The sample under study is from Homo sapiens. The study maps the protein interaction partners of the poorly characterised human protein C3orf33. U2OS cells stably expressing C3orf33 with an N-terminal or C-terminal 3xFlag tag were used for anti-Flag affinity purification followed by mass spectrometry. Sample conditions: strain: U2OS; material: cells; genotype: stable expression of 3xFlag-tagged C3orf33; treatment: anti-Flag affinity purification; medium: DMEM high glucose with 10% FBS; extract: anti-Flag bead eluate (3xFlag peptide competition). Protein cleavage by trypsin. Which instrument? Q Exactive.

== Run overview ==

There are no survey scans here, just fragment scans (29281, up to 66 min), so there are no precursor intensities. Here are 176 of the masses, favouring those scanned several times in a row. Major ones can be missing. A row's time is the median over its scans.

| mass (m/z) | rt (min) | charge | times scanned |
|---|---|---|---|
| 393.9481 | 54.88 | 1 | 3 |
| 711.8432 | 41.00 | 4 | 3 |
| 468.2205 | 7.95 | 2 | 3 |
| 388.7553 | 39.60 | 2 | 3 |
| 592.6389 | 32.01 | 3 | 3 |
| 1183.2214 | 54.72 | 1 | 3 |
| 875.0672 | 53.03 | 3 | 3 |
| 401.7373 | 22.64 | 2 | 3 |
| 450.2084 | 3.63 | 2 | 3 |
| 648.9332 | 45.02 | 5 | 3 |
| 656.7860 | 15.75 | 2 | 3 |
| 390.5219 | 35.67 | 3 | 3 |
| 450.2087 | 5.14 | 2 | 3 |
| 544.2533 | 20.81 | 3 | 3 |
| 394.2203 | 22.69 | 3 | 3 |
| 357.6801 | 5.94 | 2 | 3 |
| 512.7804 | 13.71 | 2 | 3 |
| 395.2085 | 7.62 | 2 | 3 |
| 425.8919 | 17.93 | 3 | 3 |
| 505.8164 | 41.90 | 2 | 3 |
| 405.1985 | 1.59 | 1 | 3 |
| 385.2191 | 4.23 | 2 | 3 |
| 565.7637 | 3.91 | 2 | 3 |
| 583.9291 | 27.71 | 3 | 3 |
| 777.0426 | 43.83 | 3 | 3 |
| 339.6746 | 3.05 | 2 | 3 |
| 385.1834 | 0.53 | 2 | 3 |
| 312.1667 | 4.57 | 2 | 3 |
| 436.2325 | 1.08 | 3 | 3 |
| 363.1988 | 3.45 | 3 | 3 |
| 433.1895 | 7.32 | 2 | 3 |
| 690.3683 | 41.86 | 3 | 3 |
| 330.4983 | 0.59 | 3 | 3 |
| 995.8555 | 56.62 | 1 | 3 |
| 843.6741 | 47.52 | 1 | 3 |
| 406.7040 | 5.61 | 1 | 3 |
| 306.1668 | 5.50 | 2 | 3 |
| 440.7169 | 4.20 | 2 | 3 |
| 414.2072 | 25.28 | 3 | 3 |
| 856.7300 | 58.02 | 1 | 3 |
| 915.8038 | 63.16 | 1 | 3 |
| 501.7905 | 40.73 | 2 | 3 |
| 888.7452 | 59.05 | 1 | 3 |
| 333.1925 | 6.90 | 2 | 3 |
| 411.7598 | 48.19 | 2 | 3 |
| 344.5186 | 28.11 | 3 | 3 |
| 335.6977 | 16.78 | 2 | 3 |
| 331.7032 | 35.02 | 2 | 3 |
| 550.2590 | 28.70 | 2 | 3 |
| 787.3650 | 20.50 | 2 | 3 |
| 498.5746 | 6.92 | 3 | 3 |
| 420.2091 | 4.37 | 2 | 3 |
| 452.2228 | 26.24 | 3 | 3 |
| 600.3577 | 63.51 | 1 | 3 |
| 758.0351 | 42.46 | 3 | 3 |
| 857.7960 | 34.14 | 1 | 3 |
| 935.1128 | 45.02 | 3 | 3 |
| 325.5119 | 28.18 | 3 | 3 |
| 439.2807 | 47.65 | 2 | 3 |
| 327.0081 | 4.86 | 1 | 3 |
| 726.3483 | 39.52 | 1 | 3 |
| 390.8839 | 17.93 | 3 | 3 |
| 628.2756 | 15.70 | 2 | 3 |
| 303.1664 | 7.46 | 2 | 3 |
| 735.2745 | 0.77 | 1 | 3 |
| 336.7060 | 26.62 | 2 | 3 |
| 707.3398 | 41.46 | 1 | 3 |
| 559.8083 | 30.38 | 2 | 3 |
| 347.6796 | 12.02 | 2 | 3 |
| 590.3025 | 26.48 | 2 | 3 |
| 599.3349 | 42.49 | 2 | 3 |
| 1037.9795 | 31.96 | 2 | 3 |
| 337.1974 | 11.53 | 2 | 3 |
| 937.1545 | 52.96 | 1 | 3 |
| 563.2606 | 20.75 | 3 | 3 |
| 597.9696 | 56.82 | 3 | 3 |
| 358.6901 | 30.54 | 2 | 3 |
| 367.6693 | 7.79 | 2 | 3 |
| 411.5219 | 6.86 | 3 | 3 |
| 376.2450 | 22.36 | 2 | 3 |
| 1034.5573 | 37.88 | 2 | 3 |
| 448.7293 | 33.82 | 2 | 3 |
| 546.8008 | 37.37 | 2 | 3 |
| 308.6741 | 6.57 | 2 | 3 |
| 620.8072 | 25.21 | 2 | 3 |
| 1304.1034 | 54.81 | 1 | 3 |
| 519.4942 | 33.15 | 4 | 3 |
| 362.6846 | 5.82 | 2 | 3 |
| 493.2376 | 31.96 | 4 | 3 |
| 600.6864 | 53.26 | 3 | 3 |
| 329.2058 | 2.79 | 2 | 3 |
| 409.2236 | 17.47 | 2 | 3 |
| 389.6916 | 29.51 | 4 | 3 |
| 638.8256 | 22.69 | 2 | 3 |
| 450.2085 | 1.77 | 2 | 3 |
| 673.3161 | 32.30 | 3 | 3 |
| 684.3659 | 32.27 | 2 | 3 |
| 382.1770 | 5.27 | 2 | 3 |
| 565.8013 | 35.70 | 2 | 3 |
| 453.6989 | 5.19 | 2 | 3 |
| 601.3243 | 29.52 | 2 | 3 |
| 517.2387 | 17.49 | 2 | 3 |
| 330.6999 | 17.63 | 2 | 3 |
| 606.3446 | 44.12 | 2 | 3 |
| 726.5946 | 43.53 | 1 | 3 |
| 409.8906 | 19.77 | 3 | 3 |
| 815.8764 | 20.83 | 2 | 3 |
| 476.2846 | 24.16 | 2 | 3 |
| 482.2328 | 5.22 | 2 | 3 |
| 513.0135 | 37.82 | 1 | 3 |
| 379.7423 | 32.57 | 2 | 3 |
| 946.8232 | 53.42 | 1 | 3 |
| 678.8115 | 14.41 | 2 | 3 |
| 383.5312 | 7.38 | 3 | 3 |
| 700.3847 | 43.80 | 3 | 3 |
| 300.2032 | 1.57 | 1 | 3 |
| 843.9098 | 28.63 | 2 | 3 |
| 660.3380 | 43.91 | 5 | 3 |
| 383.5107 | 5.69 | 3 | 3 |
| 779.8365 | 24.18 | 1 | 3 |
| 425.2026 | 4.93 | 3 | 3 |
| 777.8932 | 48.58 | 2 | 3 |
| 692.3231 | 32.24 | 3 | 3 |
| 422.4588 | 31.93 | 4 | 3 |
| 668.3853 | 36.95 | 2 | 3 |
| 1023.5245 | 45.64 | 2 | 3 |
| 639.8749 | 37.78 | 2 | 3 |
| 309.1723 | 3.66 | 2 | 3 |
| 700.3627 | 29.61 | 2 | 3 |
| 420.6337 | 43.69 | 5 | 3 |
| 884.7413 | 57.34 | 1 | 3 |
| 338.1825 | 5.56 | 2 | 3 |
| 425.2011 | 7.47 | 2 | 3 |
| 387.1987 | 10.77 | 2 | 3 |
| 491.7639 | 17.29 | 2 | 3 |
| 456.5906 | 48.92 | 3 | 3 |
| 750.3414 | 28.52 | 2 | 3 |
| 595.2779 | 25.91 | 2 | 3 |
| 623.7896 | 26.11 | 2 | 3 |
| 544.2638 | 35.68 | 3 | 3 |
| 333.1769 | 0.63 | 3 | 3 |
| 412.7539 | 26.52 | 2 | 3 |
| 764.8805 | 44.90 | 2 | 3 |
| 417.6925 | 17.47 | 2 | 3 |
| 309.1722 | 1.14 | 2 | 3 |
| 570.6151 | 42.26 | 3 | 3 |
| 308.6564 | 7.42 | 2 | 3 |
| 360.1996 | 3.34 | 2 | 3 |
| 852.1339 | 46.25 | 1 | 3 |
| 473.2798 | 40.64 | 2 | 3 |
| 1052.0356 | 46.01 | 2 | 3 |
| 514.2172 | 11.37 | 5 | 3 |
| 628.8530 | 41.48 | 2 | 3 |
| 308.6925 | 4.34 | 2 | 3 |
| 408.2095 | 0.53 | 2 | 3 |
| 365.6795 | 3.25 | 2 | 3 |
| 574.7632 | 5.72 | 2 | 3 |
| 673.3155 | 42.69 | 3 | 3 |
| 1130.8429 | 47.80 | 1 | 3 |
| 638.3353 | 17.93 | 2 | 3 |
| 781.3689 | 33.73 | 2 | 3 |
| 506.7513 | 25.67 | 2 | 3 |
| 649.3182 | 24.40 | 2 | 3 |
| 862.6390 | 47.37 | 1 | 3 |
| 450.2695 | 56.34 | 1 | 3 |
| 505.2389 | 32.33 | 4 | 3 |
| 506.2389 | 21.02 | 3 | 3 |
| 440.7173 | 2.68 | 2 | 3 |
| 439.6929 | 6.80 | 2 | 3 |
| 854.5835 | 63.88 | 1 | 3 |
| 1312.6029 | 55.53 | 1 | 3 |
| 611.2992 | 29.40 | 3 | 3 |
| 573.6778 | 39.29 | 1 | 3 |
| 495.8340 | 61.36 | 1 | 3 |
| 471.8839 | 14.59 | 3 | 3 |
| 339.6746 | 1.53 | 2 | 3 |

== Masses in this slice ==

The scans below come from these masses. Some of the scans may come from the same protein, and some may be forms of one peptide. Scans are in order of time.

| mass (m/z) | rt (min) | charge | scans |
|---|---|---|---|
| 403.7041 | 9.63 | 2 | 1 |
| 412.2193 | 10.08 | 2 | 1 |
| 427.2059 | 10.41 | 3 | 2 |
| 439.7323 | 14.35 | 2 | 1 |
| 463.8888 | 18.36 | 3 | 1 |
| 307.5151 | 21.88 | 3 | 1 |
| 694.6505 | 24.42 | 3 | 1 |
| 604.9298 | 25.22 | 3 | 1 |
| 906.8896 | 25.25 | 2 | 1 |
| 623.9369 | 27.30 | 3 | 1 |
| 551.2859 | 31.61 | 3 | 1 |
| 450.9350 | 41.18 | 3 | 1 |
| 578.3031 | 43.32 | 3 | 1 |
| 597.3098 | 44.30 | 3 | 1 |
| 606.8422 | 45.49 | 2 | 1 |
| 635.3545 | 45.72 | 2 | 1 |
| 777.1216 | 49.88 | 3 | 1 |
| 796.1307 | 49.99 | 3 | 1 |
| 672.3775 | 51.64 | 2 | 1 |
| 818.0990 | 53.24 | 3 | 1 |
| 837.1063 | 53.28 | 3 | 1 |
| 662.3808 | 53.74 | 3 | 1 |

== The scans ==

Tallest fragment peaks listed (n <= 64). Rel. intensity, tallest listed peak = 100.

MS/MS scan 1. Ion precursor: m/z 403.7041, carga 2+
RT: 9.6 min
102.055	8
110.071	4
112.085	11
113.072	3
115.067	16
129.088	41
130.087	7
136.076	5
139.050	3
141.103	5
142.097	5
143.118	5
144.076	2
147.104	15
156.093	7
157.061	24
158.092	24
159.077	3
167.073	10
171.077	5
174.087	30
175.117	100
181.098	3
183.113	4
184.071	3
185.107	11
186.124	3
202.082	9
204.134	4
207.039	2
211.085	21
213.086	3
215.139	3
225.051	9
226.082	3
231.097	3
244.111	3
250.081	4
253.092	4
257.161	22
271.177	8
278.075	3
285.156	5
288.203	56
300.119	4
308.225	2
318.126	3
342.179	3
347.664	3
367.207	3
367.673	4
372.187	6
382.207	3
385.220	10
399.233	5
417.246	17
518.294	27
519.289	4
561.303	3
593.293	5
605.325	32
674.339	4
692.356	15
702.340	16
Assignments: 102.055 imm. E, 158.092 y1-NH3, 174.087 a2, 175.117 y1, 184.071 b2-H2O, 202.082 b2, 213.086 TE-H2O internal, 231.097 TE internal, 271.177 y2-NH3, 288.203 y2, 399.233 y3-H2O, 417.246 y3, 518.294 y4, 605.325 y5, 674.339 y6-H2O, 692.356 y6
Peptide call: NSSTEIR
Match confidence: very strong, 99%
Protein: LIM domain and actin-binding protein 1 (LIMA1, Q9UHB6)

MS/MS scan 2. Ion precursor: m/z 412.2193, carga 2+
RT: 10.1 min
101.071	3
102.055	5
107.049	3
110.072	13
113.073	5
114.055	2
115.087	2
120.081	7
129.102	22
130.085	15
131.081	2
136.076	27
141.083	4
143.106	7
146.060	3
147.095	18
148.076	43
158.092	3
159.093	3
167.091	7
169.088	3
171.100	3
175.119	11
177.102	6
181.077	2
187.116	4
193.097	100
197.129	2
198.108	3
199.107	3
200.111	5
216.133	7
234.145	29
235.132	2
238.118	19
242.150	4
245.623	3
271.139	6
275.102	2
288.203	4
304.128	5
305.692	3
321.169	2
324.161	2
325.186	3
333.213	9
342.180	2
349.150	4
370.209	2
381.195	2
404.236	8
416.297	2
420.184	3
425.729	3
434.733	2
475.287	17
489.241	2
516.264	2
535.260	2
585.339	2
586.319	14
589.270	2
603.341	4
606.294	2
Assignments: 101.071 imm. Q, 129.102 y1-H2O, 130.085 y1-NH3, 136.076 imm. Y, 193.097 a1, 216.133 y2-H2O, 234.145 y2, 242.150 AAV internal, 271.139 QAA internal, 333.213 y3, 349.150 b2, 370.209 QAAV internal, 420.184 b3, 475.287 y5, 585.339 y6-H2O, 586.319 y6-NH3, 603.341 y6
Peptide call: (cam)-YQAAVSK
Match confidence: strong, 90%
Protein: LIM domain and actin-binding protein 1 (LIMA1, Q9UHB6)

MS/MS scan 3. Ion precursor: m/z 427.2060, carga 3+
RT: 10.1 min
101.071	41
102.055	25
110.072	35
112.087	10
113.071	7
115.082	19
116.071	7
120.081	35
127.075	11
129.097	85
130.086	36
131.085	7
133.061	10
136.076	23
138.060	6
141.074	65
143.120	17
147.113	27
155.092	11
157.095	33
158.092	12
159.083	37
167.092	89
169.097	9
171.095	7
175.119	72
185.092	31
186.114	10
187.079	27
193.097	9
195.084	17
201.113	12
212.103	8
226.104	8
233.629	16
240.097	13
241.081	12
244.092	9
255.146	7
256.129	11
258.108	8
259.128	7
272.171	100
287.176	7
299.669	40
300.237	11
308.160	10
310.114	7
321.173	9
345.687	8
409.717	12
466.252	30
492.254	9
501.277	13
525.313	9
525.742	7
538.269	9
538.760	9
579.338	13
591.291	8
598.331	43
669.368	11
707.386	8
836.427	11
Assignments: 101.071 imm. Q, 102.055 imm. E, 110.072 imm. H, 112.087 imm. R-NH3, 158.092 y1-NH3, 175.119 y1, 233.629 y3^2+, 255.146 y2-NH3, 272.171 y2, 345.687 y5-NH3^2+, 409.717 y6-H2O^2+, 466.252 y3, 538.269 y8-H2O^2+, 538.760 y8-NH3^2+, 579.338 y4
Peptide call: ADQEEQIH(cam)PR
Match confidence: strong, 90%
Protein: LIM domain and actin-binding protein 1 (LIMA1, Q9UHB6)

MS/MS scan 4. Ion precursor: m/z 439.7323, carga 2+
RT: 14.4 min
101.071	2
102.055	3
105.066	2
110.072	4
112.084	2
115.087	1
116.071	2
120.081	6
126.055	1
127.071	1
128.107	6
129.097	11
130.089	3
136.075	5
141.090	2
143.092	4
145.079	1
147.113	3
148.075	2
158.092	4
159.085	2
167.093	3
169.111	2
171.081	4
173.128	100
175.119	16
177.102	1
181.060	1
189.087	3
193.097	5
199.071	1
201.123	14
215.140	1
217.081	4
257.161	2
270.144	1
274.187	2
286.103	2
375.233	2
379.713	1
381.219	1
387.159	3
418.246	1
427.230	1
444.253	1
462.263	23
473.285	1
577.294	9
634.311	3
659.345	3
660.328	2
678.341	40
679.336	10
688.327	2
Assignments: 158.092 y1-NH3, 173.128 a2, 175.119 y1, 189.087 ST internal, 199.071 TD-H2O internal, 201.123 b2, 215.140 IT internal, 217.081 TD internal, 257.161 y2-NH3, 274.187 y2, 375.233 y3, 444.253 y4-H2O, 462.263 y4, 577.294 y5, 660.328 y6-H2O, 678.341 y6
Peptide call: SITDSTVR
Match confidence: very strong, 99%
Protein: DBH-like monooxygenase protein 1 (MOXD1, Q6UVY6)

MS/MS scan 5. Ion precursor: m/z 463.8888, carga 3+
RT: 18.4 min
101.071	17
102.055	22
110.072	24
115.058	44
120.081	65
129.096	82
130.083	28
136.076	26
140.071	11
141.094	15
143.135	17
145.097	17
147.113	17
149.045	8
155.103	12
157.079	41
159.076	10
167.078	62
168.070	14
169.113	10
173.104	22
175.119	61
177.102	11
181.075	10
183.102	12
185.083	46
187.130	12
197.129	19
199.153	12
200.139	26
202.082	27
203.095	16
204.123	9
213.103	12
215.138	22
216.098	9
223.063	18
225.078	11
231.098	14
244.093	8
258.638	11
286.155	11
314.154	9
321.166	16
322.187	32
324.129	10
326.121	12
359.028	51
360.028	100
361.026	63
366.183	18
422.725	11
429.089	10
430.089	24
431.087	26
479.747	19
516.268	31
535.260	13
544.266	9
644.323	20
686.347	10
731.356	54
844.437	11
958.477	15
Assignments: 101.071 imm. Q, 102.055 imm. E, 110.072 imm. H, 120.081 imm. F, 175.119 y1, 202.082 b2, 258.638 y3^2+, 314.154 y4-NH3^2+, 322.187 y2, 366.183 y5^2+, 422.725 y6^2+, 479.747 y7^2+, 516.268 y3, 535.260 y8-H2O^2+, 544.266 y8^2+, 644.323 y4, 731.356 y5, 844.437 y6, 958.477 y7
Peptide call: SNTENLSQH(cam)FR
Match confidence: strong, 90%
Protein: LIM domain and actin-binding protein 1 (LIMA1, Q9UHB6)

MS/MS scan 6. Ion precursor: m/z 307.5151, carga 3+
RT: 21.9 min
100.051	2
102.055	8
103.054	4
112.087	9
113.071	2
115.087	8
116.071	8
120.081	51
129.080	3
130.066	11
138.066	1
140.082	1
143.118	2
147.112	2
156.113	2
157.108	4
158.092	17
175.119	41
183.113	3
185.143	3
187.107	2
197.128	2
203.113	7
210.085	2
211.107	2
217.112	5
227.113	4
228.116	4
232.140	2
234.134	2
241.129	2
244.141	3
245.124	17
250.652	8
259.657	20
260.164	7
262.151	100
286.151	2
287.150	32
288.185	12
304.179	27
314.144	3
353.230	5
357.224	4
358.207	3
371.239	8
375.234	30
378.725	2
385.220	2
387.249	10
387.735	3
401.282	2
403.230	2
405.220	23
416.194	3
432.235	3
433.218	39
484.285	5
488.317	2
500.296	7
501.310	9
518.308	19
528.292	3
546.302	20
Assignments: 102.055 imm. E, 112.087 imm. R-NH3, 120.081 imm. F, 157.108 y1-H2O, 158.092 y1-NH3, 175.119 y1, 217.112 b3^2+, 244.141 y2-H2O, 245.124 y2-NH3, 262.151 y2, 286.151 RE internal, 287.150 b2-NH3, 304.179 b2, 357.224 y3-H2O, 358.207 y3-NH3, 375.234 y3, 378.725 y6-NH3^2+, 405.220 a3, 416.194 b3-NH3, 433.218 b3, 488.317 y4, 518.308 a4, 528.292 b4-H2O, 546.302 b4
Peptide call: FRELISR
Match confidence: moderate, 80%
Runners-up: none of these (very weak, 20%)

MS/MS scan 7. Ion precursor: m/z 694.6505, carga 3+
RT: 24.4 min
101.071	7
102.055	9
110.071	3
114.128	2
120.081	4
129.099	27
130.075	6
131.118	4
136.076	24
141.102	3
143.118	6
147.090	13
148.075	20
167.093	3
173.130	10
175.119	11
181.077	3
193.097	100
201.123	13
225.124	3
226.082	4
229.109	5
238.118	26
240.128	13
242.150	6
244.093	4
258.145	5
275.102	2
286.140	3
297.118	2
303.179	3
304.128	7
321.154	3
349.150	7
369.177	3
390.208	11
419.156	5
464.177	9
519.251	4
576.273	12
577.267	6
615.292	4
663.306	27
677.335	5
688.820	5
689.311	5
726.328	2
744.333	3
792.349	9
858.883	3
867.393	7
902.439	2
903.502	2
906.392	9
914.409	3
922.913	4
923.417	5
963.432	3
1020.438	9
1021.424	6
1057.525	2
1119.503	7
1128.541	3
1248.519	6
Assignments: 101.071 imm. Q, 102.055 imm. E, 136.076 imm. Y, 175.119 y1, 193.097 a1, 244.093 QD internal, 258.145 EK internal, 303.179 y2, 321.154 a2, 349.150 b2, 390.208 y3, 464.177 b3, 519.251 y4, 576.273 y5, 577.267 b4, 663.306 y6, 688.820 y12^2+, 744.333 y13-H2O^2+, 792.349 y7, 858.883 y15-NH3^2+, 867.393 y15^2+, 906.392 y8, 922.913 y16-NH3^2+, 923.417 y16-NH3^2+ iso1, 963.432 b7, 1020.438 y9, 1119.503 y10
Peptide call: (cam)-YQDIEKEVNNESGESQR
Match confidence: moderate, 70%
Runners-up: none of these (very weak, 30%)
Protein: Cell death regulator Aven (AVEN, Q9NQS1), if the peptide is right

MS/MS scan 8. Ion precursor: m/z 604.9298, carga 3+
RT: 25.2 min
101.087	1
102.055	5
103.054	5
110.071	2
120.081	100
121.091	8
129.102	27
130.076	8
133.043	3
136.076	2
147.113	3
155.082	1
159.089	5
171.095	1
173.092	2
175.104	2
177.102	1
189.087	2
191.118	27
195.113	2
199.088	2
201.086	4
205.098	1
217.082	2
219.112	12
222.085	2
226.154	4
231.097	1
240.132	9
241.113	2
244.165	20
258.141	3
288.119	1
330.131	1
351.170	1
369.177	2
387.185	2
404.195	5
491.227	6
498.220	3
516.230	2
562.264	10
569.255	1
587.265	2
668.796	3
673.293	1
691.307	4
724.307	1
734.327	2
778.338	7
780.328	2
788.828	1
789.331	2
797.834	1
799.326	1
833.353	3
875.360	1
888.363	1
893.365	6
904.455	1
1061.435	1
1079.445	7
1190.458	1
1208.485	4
Assignments: 102.055 imm. E, 120.081 imm. F, 129.102 y1-H2O, 133.043 imm. C(cam), 147.113 y1, 159.089 imm. W, 173.092 AE-CO internal, 189.087 SE-CO internal, 191.118 a2, 201.086 AE internal, 217.082 SE internal, 219.112 b2, 226.154 y2-H2O, 244.165 y2, 288.119 SEA internal, 330.131 AEE internal, 369.177 EEK-H2O internal, 387.185 EEK internal, 404.195 y3, 491.227 y4, 516.230 EEKE internal, 562.264 y5, 668.796 y11^2+, 673.293 y6-H2O, 691.307 y6, 724.307 y12-H2O^2+, 734.327 b6, 778.338 y7, 788.828 y13-H2O^2+, 789.331 y13-H2O^2+ iso1, 797.834 y13^2+, 833.353 y14^2+, 875.360 y8-H2O, 893.365 y8, 1061.435 y9-H2O, 1079.445 y9, 1208.485 y10
Peptide call: FAEEKEWDSEASC(cam)PK
Match confidence: very strong, 99%
Protein: Cell death regulator Aven (AVEN, Q9NQS1)

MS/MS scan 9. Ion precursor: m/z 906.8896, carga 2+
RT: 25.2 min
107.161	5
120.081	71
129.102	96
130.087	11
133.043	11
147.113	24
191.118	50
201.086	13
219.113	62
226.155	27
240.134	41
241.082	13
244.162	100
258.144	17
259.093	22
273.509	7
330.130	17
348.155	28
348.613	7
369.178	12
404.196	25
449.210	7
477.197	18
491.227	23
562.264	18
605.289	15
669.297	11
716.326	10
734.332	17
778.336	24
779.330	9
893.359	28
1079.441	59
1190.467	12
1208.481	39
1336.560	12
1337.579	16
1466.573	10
The same neutral mass as scan 8, at another charge and at about the same time. Shared peaks include scan 8's y2, y3, y4, y5, y7, y8, y9 and y10.
Assignments: 120.081 imm. F, 129.102 y1-H2O, 130.087 y1-NH3, 133.043 imm. C(cam), 147.113 y1, 191.118 a2, 201.086 AE internal, 219.113 b2, 226.155 y2-H2O, 240.134 EK-H2O internal, 241.082 EE-H2O internal, 244.162 y2, 258.144 EK internal, 259.093 EE internal, 330.130 AEE internal, 348.155 b3, 404.196 y3, 477.197 b4, 491.227 y4, 562.264 y5, 605.289 b5, 716.326 b6-H2O, 734.332 b6, 778.336 y7, 893.359 y8, 1079.441 y9, 1190.467 y10-H2O, 1208.481 y10, 1336.560 y11
Peptide call: FAEEKEWDSEASC(cam)PK
Match confidence: very strong, 99%
Protein: Cell death regulator Aven (AVEN, Q9NQS1)

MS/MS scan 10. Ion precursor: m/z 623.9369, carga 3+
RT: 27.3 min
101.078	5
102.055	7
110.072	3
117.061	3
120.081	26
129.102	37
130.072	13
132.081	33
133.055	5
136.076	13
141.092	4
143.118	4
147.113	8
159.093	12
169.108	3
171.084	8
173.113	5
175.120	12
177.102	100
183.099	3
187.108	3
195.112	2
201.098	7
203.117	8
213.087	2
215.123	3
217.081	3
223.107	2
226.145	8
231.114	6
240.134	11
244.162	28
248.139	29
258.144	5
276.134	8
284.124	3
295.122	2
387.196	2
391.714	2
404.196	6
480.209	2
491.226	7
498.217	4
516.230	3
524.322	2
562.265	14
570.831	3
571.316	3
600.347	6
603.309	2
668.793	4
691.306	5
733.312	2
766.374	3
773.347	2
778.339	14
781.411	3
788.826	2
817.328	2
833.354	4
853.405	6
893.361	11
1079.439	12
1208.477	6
Compared with scan 8, the neutral mass is about 57.02 Da heavier. Shared peaks include that scan's y5, y6, y7, y8, y9, y10, y11^2+ and y14^2+. Shifted by that mass: scan 8's b2 to 276.134.
Assignments: 102.055 imm. E, 120.081 imm. F, 129.102 y1-H2O, 147.113 y1, 159.093 imm. W, 177.102 a1, 217.081 SE internal, 240.134 EK-H2O internal, 244.162 y2, 248.139 a2, 258.144 EK internal, 276.134 b2, 404.196 y3, 480.209 b7-H2O^2+, 491.226 y4, 516.230 EEKE internal, 562.265 y5, 668.793 y11^2+, 691.306 y6, 733.312 y12^2+, 773.347 b6-H2O, 778.339 y7, 788.826 y13-H2O^2+, 833.354 y14^2+, 893.361 y8, 1079.439 y9, 1208.477 y10
Peptide call: (cam)-FAEEKEWDSEASC(cam)PK
Match confidence: strong, 90%
Protein: Cell death regulator Aven (AVEN, Q9NQS1)

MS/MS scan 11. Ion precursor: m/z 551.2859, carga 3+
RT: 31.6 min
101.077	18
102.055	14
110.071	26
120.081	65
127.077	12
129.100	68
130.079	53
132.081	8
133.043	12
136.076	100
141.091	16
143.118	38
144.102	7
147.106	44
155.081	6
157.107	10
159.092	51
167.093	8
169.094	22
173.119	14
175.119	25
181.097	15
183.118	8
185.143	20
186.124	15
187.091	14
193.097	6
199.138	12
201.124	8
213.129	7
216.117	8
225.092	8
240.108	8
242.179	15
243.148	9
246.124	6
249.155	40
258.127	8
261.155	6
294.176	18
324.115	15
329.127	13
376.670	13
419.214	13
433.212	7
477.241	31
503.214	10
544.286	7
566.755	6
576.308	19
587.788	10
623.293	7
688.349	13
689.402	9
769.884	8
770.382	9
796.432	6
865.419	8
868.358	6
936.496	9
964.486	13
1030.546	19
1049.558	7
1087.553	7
Assignments: 110.071 imm. H, 120.081 imm. F, 133.043 imm. C(cam), 136.076 imm. Y, 249.155 a2, 294.176 y2, 544.286 y8^2+, 623.293 b9^2+, 688.349 y10^2+, 769.884 y11^2+, 770.382 y11^2+ iso1, 796.432 y6, 1087.553 y8
Peptide call: IYC(cam)KPH(cam)FNQLFK
Match confidence: moderate, 70%
Runners-up: none of these (very weak, 30%)
Protein: LIM domain and actin-binding protein 1 (LIMA1, Q9UHB6), if the peptide is right

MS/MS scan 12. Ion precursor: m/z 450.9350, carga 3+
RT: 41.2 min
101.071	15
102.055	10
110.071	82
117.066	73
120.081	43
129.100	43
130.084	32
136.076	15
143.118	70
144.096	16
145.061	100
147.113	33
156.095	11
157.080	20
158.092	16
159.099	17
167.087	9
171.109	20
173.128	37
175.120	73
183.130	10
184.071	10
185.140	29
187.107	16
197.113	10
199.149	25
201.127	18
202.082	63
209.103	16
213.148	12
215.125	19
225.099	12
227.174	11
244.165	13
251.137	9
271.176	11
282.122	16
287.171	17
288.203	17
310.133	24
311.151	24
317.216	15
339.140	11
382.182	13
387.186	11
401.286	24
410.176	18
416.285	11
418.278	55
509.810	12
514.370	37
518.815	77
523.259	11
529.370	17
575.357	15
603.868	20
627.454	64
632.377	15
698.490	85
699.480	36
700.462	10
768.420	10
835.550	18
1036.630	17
Assignments: 110.071 imm. H, 117.066 a2, 145.061 b2, 158.092 y1-NH3, 175.120 y1, 184.071 b3-H2O, 202.082 b3, 209.103 HA internal, 225.099 SH internal, 227.174 LL internal, 271.176 y2-NH3, 282.122 GSH internal, 288.203 y2, 339.140 GGSH internal, 401.286 y3, 418.278 y7^2+, 509.810 y10-H2O^2+, 514.370 y4, 518.815 y10^2+, 575.357 y11^2+, 603.868 y12^2+, 627.454 y5, 632.377 y13^2+, 698.490 y6, 835.550 y7, 1036.630 y10
Peptide call: SGGLGGSHALLLLR
Match confidence: very strong, 99%
Protein: Leucine-rich PPR motif-containing protein, mitochondrial (LRPPRC, P42704)

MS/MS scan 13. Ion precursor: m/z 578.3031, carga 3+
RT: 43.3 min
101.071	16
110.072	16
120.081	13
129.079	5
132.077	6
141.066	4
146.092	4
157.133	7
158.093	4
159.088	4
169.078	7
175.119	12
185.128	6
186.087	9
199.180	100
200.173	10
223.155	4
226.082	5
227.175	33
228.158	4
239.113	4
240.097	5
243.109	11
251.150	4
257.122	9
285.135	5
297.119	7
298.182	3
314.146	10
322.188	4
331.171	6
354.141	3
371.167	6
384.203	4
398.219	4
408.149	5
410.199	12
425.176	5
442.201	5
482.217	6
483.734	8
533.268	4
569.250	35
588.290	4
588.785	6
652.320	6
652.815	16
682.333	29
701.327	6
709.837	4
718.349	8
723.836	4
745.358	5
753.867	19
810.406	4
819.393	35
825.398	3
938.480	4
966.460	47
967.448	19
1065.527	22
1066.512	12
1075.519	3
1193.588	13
Assignments: 101.071 imm. Q, 110.072 imm. H, 120.081 imm. F, 157.133 LA-CO internal, 158.093 y1-NH3, 175.119 y1, 185.128 LA internal, 186.087 AN internal, 199.180 a2, 223.155 HI-CO internal, 227.175 b2, 243.109 NQ internal, 251.150 HI internal, 257.122 QQ internal, 285.135 FH internal, 314.146 ANQ internal, 322.188 y2, 371.167 NQQ internal, 384.203 VFH internal, 398.219 FHI internal, 410.199 y6^2+, 442.201 ANQQ internal, 482.217 y3, 483.734 y7^2+, 533.268 y8^2+, 569.250 y4, 588.290 y9-H2O^2+, 588.785 y9-NH3^2+, 652.320 y10-H2O^2+, 652.815 y10-NH3^2+, 682.333 y5, 709.837 y11-NH3^2+, 718.349 y11^2+, 745.358 y12-NH3^2+, 753.867 y12^2+, 810.406 y13^2+, 819.393 y6, 966.460 y7, 1065.527 y8, 1193.588 y9
Peptide call: LLANQQVFHISC(cam)FR
Match confidence: very strong, 99%
Protein: LIM domain and actin-binding protein 1 (LIMA1, Q9UHB6)

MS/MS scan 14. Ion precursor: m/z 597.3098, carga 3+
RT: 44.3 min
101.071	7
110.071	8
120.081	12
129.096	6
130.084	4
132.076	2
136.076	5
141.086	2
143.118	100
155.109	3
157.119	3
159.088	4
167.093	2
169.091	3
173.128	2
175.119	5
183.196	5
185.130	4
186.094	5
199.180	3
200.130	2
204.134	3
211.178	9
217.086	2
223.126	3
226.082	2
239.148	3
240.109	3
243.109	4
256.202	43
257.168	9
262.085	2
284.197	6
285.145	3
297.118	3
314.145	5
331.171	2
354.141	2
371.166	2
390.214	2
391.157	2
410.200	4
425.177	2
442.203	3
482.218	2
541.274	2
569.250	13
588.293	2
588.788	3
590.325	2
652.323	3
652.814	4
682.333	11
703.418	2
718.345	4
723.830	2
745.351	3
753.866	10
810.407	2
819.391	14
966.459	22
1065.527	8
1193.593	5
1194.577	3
Compared with scan 13, this peptide measures about 57.02 Da heavier. Shared peaks include that scan's y6, y6^2+, y7, y8, y9, y11^2+, y12^2+ and y13^2+. Moved by the same mass: scan 13's b2 to 284.197.
Assignments: 101.071 imm. Q, 110.071 imm. H, 120.081 imm. F, 143.118 a1, 175.119 y1, 185.130 LA internal, 243.109 NQ internal, 256.202 a2, 284.197 b2, 314.145 ANQ internal, 371.166 NQQ internal, 410.200 y6^2+, 442.203 ANQQ internal, 482.218 y3, 569.250 y4, 588.293 y9-H2O^2+, 588.788 y9-NH3^2+, 652.323 y10-H2O^2+, 652.814 y10-NH3^2+, 682.333 y5, 718.345 y11^2+, 745.351 y12-NH3^2+, 753.866 y12^2+, 810.407 y13^2+, 819.391 y6, 966.459 y7, 1065.527 y8, 1193.593 y9
Peptide call: (cam)-LLANQQVFHISC(cam)FR
Match confidence: strong, 85%
Runners-up: none of these (very weak, 15%)
Protein: LIM domain and actin-binding protein 1 (LIMA1, Q9UHB6)

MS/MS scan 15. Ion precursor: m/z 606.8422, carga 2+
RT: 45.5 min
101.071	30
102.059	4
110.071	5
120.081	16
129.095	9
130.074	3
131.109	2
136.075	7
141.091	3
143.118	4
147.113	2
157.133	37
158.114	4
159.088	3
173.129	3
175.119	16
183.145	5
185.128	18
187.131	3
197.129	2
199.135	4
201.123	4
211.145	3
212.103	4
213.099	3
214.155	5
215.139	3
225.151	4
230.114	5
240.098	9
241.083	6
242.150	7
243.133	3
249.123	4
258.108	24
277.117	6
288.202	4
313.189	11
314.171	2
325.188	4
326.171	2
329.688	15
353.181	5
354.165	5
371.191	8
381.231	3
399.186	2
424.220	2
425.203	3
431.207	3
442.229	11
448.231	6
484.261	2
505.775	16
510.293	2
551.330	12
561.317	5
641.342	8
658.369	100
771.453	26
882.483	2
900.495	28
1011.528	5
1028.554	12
Assignments: 101.071 imm. Q, 157.133 a2, 175.119 y1, 185.128 b2, 211.145 LP internal, 214.155 LQ-CO internal, 215.139 EL-CO internal, 230.114 QE-CO internal, 240.098 QE-H2O internal, 242.150 LQ internal, 243.133 EL internal, 258.108 QE internal, 288.202 y2, 313.189 b3, 329.688 y5^2+, 353.181 LQE-H2O internal, 371.191 LQE internal, 424.220 b4-H2O, 425.203 b4-NH3, 431.207 y3-NH3, 442.229 b4, 448.231 y3, 484.261 LPLC(cam) internal, 505.775 y8-H2O^2+, 561.317 y4, 641.342 y5-NH3, 658.369 y5, 771.453 y6, 882.483 y7-H2O, 900.495 y7, 1011.528 y8-NH3, 1028.554 y8
Peptide call: ALQELPLC(cam)LR
Match confidence: very strong, 99%
Protein: Cell death regulator Aven (AVEN, Q9NQS1)

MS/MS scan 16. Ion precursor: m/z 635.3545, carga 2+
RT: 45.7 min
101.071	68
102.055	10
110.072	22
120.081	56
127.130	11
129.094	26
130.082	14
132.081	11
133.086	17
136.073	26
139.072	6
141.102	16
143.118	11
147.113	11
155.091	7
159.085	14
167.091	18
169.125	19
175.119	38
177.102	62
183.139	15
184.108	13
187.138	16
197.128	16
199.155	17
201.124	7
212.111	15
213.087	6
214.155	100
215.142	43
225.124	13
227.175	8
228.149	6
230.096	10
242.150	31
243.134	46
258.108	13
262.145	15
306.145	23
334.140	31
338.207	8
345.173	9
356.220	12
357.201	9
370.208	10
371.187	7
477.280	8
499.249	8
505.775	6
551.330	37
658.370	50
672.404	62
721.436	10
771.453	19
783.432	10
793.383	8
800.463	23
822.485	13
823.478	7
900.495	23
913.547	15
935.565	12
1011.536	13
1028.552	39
Compared with scan 15, this peptide measures about 57.02 Da heavier. Recurring here: scan 15's y1, y5, y6, y7 and y8. Shifted by that mass: that scan's b2 to 242.150, b3 to 370.208, b4 to 499.249.
Assignments: 101.071 a1, 102.055 imm. E, 175.119 y1, 214.155 a2, 242.150 b2, 370.208 b3, 499.249 b4, 505.775 y8-H2O^2+, 658.370 y5, 771.453 y6, 900.495 y7, 1011.536 y8-NH3, 1028.552 y8
Peptide call: (cam)-ALQELPLC(cam)LR
Match confidence: moderate, 65%
Runners-up: none of these (very weak, 35%)
Protein: Cell death regulator Aven (AVEN, Q9NQS1), if the peptide is right

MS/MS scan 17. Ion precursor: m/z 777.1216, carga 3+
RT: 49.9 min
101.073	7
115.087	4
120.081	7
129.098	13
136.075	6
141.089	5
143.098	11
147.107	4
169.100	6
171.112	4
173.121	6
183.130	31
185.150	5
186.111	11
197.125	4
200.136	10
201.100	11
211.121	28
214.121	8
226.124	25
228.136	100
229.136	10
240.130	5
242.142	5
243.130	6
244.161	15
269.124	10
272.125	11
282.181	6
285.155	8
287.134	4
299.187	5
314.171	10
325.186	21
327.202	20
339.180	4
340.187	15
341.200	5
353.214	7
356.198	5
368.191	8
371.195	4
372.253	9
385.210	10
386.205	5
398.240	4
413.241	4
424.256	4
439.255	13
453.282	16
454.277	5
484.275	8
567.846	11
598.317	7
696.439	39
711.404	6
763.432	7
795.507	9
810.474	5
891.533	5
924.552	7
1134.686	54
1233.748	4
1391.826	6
Assignments: 171.112 VA internal, 200.136 a2, 228.136 b2, 269.124 QGT-H2O internal, 272.125 AAE internal, 285.155 NVA internal, 287.134 QGT internal, 314.171 AEL internal, 325.186 VPQ internal, 327.202 b3, 340.187 PLE internal, 371.195 VAAE internal, 385.210 AAEL internal, 386.205 VQGT internal, 398.240 b4, 413.241 AELV internal, 424.256 VPQV internal, 439.255 VPLE internal, 453.282 PQVK internal, 567.846 y10^2+, 598.317 b6, 696.439 y6, 711.404 b7, 795.507 y7, 810.474 b8, 924.552 y8, 1134.686 y10, 1233.748 y11, 1391.826 y13
Peptide call: LNVAAELVQGTVPLEVPQVKPK
Match confidence: very strong, 99%
Protein: Cell death regulator Aven (AVEN, Q9NQS1)

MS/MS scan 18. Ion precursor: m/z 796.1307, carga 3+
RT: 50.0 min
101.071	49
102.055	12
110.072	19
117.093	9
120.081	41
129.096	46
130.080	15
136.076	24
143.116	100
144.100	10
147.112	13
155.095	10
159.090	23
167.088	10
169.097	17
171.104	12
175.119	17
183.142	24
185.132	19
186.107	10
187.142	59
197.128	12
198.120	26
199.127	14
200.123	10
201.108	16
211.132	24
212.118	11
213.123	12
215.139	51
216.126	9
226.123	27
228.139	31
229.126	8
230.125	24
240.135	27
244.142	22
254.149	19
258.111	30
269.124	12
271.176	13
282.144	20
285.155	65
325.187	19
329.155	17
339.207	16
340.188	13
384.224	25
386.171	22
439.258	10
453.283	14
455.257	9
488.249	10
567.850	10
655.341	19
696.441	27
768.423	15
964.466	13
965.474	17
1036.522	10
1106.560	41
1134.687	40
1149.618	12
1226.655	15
Assignments: 101.071 imm. Q, 102.055 imm. E, 143.116 a1, 147.112 y1, 285.155 b2, 325.187 VPQ internal, 340.188 PLE internal, 384.224 b3, 453.283 PQVK internal, 455.257 b4, 567.850 y10^2+, 655.341 b6, 696.441 y6, 768.423 b7, 1134.687 y10
Peptide call: (cam)-LNVAAELVQGTVPLEVPQVKPK
Match confidence: weak, 40%
Runners-up: none of these (weak, 60%)
Protein: Cell death regulator Aven (AVEN, Q9NQS1), if the peptide is right

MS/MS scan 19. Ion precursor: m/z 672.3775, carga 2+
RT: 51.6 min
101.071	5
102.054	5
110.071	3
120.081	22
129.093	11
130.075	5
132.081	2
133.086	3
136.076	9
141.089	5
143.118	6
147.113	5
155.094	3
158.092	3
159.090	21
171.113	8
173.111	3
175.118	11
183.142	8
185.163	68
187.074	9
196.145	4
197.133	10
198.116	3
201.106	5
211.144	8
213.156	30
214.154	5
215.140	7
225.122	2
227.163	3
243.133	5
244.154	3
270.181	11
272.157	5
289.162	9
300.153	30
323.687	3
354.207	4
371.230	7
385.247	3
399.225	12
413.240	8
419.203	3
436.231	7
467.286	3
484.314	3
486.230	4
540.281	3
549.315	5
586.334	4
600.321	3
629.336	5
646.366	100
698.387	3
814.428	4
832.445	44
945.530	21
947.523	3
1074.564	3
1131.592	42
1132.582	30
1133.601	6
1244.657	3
Assignments: 102.054 imm. E, 120.081 imm. F, 143.118 LG-CO internal, 158.092 y1-NH3, 159.090 imm. W, 171.113 LG internal, 175.118 y1, 185.163 a2, 211.144 PL internal, 215.140 EL-CO internal, 225.122 EL-H2O internal, 243.133 EL internal, 270.181 b3, 289.162 y3, 300.153 LGE internal, 323.687 y6^2+, 371.230 a4, 399.225 b4, 413.240 LGEL internal, 419.203 y4-NH3, 436.231 y4, 549.315 y5, 629.336 y6-NH3, 646.366 y6, 698.387 b6, 832.445 y7, 945.530 y8, 1074.564 y9, 1131.592 y10
Peptide call: VLGELWPLFGGR
Match confidence: very strong, 99%
Protein: ATP-binding cassette sub-family D member 3 (ABCD3, P28288)

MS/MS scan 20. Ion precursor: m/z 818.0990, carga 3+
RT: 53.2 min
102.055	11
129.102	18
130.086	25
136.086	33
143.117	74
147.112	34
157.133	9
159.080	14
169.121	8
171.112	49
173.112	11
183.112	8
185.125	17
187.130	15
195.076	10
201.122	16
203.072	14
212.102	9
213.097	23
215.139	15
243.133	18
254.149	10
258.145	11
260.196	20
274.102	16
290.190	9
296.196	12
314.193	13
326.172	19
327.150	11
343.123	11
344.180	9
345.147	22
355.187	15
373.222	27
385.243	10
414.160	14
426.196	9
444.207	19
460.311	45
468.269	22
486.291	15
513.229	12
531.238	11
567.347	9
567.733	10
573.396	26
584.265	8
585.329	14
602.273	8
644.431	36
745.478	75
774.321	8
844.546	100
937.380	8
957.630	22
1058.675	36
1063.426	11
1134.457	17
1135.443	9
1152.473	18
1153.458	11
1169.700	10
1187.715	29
Assignments: 102.055 imm. E, 129.102 y1-H2O, 130.086 y1-NH3, 143.117 a2, 147.112 y1, 171.112 b2, 183.112 VT-H2O internal, 201.122 VT internal, 215.139 TL internal, 243.133 IE internal, 258.145 b3, 260.196 y2, 274.102 SDA internal, 326.172 IET-H2O internal, 344.180 IET internal, 385.243 LVTA internal, 426.196 b5-H2O, 444.207 b5, 460.311 y4, 513.229 b6-H2O, 531.238 b6, 573.396 y5, 584.265 b7-H2O, 602.273 b7, 644.431 y6, 745.478 y7, 774.321 b9, 844.546 y8, 937.380 b10, 957.630 y9, 1058.675 y10, 1063.426 b12-H2O, 1134.457 b13-H2O, 1152.473 b13, 1169.700 y11-H2O, 1187.715 y11
Peptide call: AVSDASAGDYGSAIETLVTAISLIK
Match confidence: very strong, 99%
Protein: Cleavage and polyadenylation specificity factor subunit 6 (CPSF6, Q16630)

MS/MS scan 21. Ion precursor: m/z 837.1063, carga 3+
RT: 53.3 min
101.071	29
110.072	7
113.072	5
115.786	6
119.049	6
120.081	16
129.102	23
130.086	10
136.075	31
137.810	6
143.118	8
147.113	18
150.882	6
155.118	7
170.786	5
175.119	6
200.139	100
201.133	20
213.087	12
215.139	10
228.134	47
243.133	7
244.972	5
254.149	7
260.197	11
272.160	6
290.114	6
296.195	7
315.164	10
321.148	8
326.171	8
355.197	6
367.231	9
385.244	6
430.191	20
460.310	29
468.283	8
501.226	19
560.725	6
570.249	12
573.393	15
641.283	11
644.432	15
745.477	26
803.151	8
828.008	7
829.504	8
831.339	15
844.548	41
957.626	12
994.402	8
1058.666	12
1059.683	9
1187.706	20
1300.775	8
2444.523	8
Compared with scan 20, the neutral mass is about 57.02 Da heavier. The peaks in common include scan 20's y4, y5, y6, y7, y8, y9, y10 and y11. Moved by the same mass: scan 20's b2 to 228.134, b3 to 315.164, b5 to 501.226, b9 to 831.339, b10 to 994.402.
Assignments: 101.071 a1, 129.102 y1-H2O, 130.086 y1-NH3, 136.075 imm. Y, 147.113 y1, 200.139 a2, 215.139 TL internal, 228.134 b2, 243.133 IE internal, 254.149 SAI-H2O internal, 260.197 y2, 272.160 SAI internal, 315.164 b3, 385.244 LVTA internal, 430.191 b4, 460.310 y4, 501.226 b5, 570.249 b6-H2O, 573.393 y5, 641.283 b7-H2O, 644.432 y6, 745.477 y7, 831.339 b9, 844.548 y8, 957.626 y9, 994.402 b10, 1058.666 y10, 1187.706 y11, 1300.775 y12
Peptide call: (cam)-AVSDASAGDYGSAIETLVTAISLIK
Match confidence: moderate, 70%
Runners-up: none of these (very weak, 30%)
Protein: Cleavage and polyadenylation specificity factor subunit 6 (CPSF6, Q16630), if the peptide is right

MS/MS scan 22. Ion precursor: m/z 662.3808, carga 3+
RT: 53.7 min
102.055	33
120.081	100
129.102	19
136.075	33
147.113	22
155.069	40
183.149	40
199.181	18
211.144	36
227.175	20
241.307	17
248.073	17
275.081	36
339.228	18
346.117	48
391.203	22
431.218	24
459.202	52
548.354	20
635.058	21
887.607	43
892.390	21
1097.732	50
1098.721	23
Assignments: 102.055 imm. E, 120.081 imm. F, 183.149 PI-CO internal, 199.181 IL-CO internal, 211.144 PI internal, 227.175 IL internal, 275.081 b2, 346.117 b3, 459.202 b4, 548.354 y4, 887.607 y7
Peptide call: (cam)-C(cam)GAIAEQTPILLLFLLR
Match confidence: weak, 40%
Runners-up: none of these (weak, 60%)
Protein: Leucine-rich PPR motif-containing protein, mitochondrial (LRPPRC, P42704), if the peptide is right

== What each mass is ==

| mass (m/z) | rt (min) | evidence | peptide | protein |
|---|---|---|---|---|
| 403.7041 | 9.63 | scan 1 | NSSTEIR | LIMA1 |
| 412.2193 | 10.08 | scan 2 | (cam)-YQAAVSK | LIMA1 |
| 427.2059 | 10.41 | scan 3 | ADQEEQIH(cam)PR | LIMA1 |
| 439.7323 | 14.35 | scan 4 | SITDSTVR | MOXD1 |
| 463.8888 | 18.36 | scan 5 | SNTENLSQH(cam)FR | LIMA1 |
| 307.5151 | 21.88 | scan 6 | FRELISR (uncertain) | - |
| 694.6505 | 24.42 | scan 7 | (cam)-YQDIEKEVNNESGESQR (uncertain) | AVEN, if the peptide is right |
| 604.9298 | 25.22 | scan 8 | FAEEKEWDSEASC(cam)PK | AVEN |
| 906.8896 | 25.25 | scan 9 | FAEEKEWDSEASC(cam)PK | AVEN |
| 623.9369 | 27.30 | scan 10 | (cam)-FAEEKEWDSEASC(cam)PK | AVEN |
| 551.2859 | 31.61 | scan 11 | IYC(cam)KPH(cam)FNQLFK (uncertain) | LIMA1, if the peptide is right |
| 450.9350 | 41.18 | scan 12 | SGGLGGSHALLLLR | LRPPRC |
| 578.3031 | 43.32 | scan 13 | LLANQQVFHISC(cam)FR | LIMA1 |
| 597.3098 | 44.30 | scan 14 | (cam)-LLANQQVFHISC(cam)FR | LIMA1 |
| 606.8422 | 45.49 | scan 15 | ALQELPLC(cam)LR | AVEN |
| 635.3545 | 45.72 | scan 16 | (cam)-ALQELPLC(cam)LR (uncertain) | AVEN, if the peptide is right |
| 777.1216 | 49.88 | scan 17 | LNVAAELVQGTVPLEVPQVKPK | AVEN |
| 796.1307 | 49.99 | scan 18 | (cam)-LNVAAELVQGTVPLEVPQVKPK (only a guess) | AVEN, if the peptide is right |
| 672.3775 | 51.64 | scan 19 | VLGELWPLFGGR | ABCD3 |
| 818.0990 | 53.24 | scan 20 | AVSDASAGDYGSAIETLVTAISLIK | CPSF6 |
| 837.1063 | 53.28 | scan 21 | (cam)-AVSDASAGDYGSAIETLVTAISLIK (uncertain) | CPSF6, if the peptide is right |
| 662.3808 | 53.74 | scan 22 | (cam)-C(cam)GAIAEQTPILLLFLLR (only a guess) | LRPPRC, if the peptide is right |

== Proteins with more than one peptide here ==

- Scans 1, 2, 3, 5, 13 and 14: 5 peptides of LIM domain and actin-binding protein 1 (LIMA1, Q9UHB6). These scans cover residues 55-65, 92-98, 118-127, 274-280 and 403-416 of its 759 residues. Scan 11 may belong here too.
- Scans 8, 9, 10, 15 and 17: 3 peptides of Cell death regulator Aven (AVEN, Q9NQS1). These scans cover residues 157-171 and 186-217 of its 362 residues. Scans 7, 16 and 18 may belong here too.